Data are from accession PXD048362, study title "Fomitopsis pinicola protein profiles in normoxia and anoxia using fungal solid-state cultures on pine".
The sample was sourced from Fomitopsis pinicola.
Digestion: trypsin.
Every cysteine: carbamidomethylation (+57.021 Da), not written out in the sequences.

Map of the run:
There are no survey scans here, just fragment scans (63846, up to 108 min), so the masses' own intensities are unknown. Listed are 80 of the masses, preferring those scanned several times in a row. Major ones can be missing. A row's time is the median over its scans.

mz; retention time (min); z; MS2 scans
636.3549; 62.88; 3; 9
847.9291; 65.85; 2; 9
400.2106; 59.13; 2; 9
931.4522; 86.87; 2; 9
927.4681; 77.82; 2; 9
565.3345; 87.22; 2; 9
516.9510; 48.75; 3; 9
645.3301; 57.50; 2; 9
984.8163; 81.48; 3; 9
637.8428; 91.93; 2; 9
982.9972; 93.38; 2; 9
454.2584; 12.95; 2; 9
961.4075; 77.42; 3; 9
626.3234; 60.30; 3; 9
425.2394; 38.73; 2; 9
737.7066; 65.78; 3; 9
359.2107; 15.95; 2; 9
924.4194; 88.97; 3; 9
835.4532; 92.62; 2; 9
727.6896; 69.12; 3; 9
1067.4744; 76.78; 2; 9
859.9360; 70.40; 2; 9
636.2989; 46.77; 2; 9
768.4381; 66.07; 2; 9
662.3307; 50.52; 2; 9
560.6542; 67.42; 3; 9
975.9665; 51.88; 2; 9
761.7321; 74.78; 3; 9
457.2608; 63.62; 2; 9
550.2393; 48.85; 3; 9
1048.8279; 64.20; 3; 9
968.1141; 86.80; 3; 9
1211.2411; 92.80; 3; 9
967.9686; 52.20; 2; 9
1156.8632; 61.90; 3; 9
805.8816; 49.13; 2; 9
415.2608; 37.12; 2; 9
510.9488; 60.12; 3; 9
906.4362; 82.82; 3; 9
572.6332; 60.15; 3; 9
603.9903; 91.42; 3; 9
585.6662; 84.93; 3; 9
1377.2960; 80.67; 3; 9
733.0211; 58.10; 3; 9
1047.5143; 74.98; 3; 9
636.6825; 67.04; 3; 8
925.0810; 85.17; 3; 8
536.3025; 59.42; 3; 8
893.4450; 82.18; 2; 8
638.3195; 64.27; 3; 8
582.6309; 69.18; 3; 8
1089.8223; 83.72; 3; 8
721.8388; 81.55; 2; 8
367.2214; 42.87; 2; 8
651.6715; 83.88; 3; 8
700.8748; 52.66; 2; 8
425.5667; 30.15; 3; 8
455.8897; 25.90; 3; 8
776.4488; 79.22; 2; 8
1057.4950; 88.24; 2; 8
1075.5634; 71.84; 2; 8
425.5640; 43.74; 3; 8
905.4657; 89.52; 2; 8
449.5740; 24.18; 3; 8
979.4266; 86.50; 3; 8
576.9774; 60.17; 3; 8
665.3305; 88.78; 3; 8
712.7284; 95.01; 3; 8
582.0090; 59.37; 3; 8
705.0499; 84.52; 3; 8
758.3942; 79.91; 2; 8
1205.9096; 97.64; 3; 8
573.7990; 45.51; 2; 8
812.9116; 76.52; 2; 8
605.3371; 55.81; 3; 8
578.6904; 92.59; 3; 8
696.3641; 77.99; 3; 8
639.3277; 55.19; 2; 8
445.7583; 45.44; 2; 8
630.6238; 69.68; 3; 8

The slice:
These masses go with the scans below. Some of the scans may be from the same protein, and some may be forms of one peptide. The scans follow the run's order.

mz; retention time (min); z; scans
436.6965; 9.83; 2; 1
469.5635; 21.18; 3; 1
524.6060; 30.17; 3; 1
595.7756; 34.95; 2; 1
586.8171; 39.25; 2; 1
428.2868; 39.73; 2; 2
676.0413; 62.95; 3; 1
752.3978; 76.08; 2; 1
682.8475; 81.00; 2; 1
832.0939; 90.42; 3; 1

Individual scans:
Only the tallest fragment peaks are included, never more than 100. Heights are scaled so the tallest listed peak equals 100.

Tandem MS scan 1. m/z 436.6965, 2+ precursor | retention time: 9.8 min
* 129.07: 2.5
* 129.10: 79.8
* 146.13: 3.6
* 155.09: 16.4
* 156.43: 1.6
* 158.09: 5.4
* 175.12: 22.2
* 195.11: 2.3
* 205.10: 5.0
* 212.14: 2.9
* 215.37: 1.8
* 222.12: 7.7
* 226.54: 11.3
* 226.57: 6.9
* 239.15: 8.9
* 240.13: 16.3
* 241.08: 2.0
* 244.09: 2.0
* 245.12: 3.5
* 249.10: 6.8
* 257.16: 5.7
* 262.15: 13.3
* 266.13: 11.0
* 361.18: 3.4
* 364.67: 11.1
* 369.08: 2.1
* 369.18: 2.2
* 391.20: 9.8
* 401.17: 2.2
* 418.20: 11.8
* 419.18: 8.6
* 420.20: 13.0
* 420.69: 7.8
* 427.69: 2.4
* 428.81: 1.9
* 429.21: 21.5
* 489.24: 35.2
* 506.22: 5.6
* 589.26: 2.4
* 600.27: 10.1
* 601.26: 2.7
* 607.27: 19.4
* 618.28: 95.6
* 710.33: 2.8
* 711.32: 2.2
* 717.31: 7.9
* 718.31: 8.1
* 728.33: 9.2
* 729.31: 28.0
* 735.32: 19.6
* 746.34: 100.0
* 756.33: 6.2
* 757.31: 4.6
Candidate: HQTDESR
Estimated probability: 99%
Source protein: SCD domain-containing protein (FOMPIDRAFT_1116844, S8EG01, Fomitopsis schrenkii)
Ion assignments:
y1 175.12
y2 262.15
y3 391.20
y4 506.22
y5 607.27
y6 735.32
b2 266.13
y1-NH3 158.09
y2-NH3 245.12
y5-H2O 589.26
y6-H2O 717.31
y6-NH3 718.31
b2-NH3 249.10
prec-H2O++ 427.69

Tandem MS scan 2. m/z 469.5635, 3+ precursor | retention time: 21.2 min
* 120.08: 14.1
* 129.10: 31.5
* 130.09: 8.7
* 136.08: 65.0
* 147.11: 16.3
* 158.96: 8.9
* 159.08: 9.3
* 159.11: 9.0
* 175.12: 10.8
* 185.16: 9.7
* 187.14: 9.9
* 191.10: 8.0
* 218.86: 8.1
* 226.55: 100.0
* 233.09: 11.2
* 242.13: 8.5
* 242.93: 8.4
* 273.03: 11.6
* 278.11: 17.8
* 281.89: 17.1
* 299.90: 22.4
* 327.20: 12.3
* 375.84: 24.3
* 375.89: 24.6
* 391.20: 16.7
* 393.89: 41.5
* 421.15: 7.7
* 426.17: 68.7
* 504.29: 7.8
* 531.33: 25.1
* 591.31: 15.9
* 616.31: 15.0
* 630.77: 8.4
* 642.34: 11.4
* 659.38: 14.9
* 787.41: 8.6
Candidate: KGEDESVASDITR
Estimated probability: 90%
Source protein: SCD domain-containing protein (FOMPIDRAFT_1116844, S8EG01, Fomitopsis schrenkii)
Ion assignments:
y1 175.12
y4 504.29
y5 591.31

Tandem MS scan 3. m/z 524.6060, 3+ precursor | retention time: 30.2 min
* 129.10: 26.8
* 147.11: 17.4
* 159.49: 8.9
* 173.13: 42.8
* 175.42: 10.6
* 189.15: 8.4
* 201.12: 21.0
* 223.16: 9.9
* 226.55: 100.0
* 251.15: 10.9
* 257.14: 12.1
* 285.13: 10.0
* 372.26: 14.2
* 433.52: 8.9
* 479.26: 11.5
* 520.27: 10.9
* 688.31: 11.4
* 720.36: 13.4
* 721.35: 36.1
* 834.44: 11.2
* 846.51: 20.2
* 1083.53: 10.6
Candidate: HLIDATSLSNTNSAK
Estimated probability: 90%
Source protein: SCD domain-containing protein (FOMPIDRAFT_1116844, S8EG01, Fomitopsis schrenkii)
Ion assignments:
y1 147.11
y5 520.27
y7 721.35
y8 834.44
b2 251.15
b4 479.26
y1-H2O 129.10
y2-NH3 201.12
b7-H2O 720.36
a2 223.16

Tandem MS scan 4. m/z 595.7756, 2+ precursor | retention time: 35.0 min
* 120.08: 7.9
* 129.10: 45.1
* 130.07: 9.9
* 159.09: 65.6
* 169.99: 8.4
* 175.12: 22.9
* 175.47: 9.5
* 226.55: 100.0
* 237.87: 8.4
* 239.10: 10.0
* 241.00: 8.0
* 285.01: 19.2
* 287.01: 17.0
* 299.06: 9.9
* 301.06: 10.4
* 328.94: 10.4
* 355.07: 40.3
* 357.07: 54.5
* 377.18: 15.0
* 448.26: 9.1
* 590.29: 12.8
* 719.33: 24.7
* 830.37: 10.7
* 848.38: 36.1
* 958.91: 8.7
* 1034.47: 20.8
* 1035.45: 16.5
Candidate: GVWEENVSDR
Estimated probability: 99%
Source protein: SCD domain-containing protein (FOMPIDRAFT_1116844, S8EG01, Fomitopsis schrenkii)
Ion assignments:
y1 175.12
y3 377.18
y5 590.29
y6 719.33
y7 848.38
y7-H2O 830.37
a2 129.10
imm W 159.09

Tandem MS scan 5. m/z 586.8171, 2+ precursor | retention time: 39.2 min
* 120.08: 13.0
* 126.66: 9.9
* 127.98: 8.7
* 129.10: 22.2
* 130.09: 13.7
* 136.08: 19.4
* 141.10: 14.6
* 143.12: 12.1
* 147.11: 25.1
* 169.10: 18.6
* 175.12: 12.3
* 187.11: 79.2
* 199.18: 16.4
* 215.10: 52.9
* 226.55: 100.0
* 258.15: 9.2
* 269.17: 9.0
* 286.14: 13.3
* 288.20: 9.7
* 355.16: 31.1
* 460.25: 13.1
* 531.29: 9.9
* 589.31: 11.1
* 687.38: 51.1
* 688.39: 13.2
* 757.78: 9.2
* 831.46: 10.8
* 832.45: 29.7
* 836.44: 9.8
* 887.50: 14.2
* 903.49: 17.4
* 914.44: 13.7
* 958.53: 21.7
Candidate: DVASIVGAGQQK
Estimated probability: 99%
Source protein: SCD domain-containing protein (FOMPIDRAFT_1116844, S8EG01, Fomitopsis schrenkii)
Ion assignments:
y1 147.11
y4 460.25
y5 531.29
y7 687.38
y9 887.50
y10 958.53
b2 215.10
b3 286.14
y1-H2O 129.10
y1-NH3 130.09
b4-H2O 355.16
a2 187.11

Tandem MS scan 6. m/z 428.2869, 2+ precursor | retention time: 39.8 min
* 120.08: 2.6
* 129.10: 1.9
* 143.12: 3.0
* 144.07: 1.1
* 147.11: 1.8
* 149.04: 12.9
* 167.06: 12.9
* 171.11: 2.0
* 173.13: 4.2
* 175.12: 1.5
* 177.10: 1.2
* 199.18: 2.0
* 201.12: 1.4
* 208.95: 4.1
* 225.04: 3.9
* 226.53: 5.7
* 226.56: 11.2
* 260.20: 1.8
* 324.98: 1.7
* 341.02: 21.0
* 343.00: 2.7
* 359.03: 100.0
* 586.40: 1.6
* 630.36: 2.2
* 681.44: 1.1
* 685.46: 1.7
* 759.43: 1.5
Candidate: VAVVQVLK
Estimated probability: 90%
Source protein: SCD domain-containing protein (FOMPIDRAFT_1116844, S8EG01, Fomitopsis schrenkii)
Ion assignments:
y1 147.11
y2 260.20
y5 586.40
y6 685.46
b2 171.11
y1-H2O 129.10
a2 143.12

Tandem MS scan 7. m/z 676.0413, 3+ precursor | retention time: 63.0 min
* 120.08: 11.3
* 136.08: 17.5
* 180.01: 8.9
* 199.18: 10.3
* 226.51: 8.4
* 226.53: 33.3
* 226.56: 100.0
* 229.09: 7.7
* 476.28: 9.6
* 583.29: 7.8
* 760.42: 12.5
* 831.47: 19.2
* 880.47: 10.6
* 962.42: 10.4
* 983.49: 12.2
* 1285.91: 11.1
Candidate: QFLSHSSPVVLANAVTTVR
Estimated probability: 60%
Next best: something unlisted, probability 40%
Source protein: SCD domain-containing protein (FOMPIDRAFT_1116844, S8EG01, Fomitopsis schrenkii), if the peptide is right
Ion assignments:
y4 476.28
y7 760.42
y8 831.47
b9 983.49
imm F 120.08

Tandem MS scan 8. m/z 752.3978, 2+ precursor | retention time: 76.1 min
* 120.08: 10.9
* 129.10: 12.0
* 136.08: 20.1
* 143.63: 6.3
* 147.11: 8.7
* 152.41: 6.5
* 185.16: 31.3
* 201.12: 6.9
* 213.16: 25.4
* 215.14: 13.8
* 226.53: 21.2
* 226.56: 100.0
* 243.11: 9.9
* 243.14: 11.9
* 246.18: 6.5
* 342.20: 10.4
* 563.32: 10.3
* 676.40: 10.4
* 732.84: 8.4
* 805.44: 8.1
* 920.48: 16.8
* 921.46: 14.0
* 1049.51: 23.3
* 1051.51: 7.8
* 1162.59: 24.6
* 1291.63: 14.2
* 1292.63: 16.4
Candidate: VLELEDELSTSLR
Estimated probability: 99%
Source protein: SCD domain-containing protein (FOMPIDRAFT_1116844, S8EG01, Fomitopsis schrenkii)
Ion assignments:
y5 563.32
y6 676.40
y7 805.44
y8 920.48
y9 1049.51
y10 1162.59
y11 1291.63
b2 213.16
b3 342.20
a2 185.16
y11 isotope 1292.63

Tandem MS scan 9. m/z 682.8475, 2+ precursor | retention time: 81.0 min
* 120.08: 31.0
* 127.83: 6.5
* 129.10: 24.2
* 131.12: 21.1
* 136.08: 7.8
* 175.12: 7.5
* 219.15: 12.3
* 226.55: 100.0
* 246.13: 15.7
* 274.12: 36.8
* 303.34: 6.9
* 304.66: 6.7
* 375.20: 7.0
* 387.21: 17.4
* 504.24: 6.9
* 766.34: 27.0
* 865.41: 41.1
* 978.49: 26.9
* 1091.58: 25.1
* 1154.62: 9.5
Candidate: LCLLVFDEEAR
Estimated probability: 99%
Source protein: SCD domain-containing protein (FOMPIDRAFT_1116844, S8EG01, Fomitopsis schrenkii)
Ion assignments:
y1 175.12
y3 375.20
y4 504.24
y6 766.34
y7 865.41
y8 978.49
y9 1091.58
b2 274.12
b3 387.21
a2 246.13
imm F 120.08

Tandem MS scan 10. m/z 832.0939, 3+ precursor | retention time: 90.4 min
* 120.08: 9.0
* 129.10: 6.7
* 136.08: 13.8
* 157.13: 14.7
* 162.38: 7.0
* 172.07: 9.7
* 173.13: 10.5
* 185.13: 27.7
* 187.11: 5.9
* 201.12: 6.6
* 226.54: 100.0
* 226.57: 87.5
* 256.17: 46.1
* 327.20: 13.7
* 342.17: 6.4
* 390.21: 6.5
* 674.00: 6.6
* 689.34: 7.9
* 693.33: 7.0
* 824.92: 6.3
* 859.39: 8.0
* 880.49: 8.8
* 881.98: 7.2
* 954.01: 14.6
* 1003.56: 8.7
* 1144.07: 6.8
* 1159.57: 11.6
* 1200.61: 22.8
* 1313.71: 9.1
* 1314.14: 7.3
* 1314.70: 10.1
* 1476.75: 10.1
Candidate: ALALAYDQTAYIGAAALQHFTER
Estimated probability: 90%
Source protein: SCD domain-containing protein (FOMPIDRAFT_1116844, S8EG01, Fomitopsis schrenkii)
Ion assignments:
y5 689.34
y11 1200.61
y12 1313.71
y13 1476.75
y15++ 824.92
b2 185.13
b3 256.17
a2 157.13
internal AAAL 327.20
imm F 120.08
imm Y 136.08
y12 isotope 1314.70

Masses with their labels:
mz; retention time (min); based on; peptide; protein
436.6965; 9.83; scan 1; HQTDESR; SCD domain-containing protein (S8EG01)
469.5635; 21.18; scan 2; KGEDESVASDITR; SCD domain-containing protein (S8EG01)
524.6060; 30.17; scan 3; HLIDATSLSNTNSAK; SCD domain-containing protein (S8EG01)
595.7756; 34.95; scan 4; GVWEENVSDR; SCD domain-containing protein (S8EG01)
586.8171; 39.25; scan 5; DVASIVGAGQQK; SCD domain-containing protein (S8EG01)
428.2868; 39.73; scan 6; VAVVQVLK; SCD domain-containing protein (S8EG01)
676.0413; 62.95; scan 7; QFLSHSSPVVLANAVTTVR (uncertain); SCD domain-containing protein (S8EG01), if the peptide is right
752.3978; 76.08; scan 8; VLELEDELSTSLR; SCD domain-containing protein (S8EG01)
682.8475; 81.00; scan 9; LCLLVFDEEAR; SCD domain-containing protein (S8EG01)
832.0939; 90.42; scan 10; ALALAYDQTAYIGAAALQHFTER; SCD domain-containing protein (S8EG01)

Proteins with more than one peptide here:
- Scans 1, 2, 3, 4, 5, 6, 8, 9 and 10: 9 peptides of SCD domain-containing protein (FOMPIDRAFT_1116844, S8EG01, Fomitopsis schrenkii). These scans cover residues 430-452, 471-478, 494-504, 515-524, 577-588, 672-684, 697-703 and 757-784 of its 1420 residues. Scan 7 may belong here too.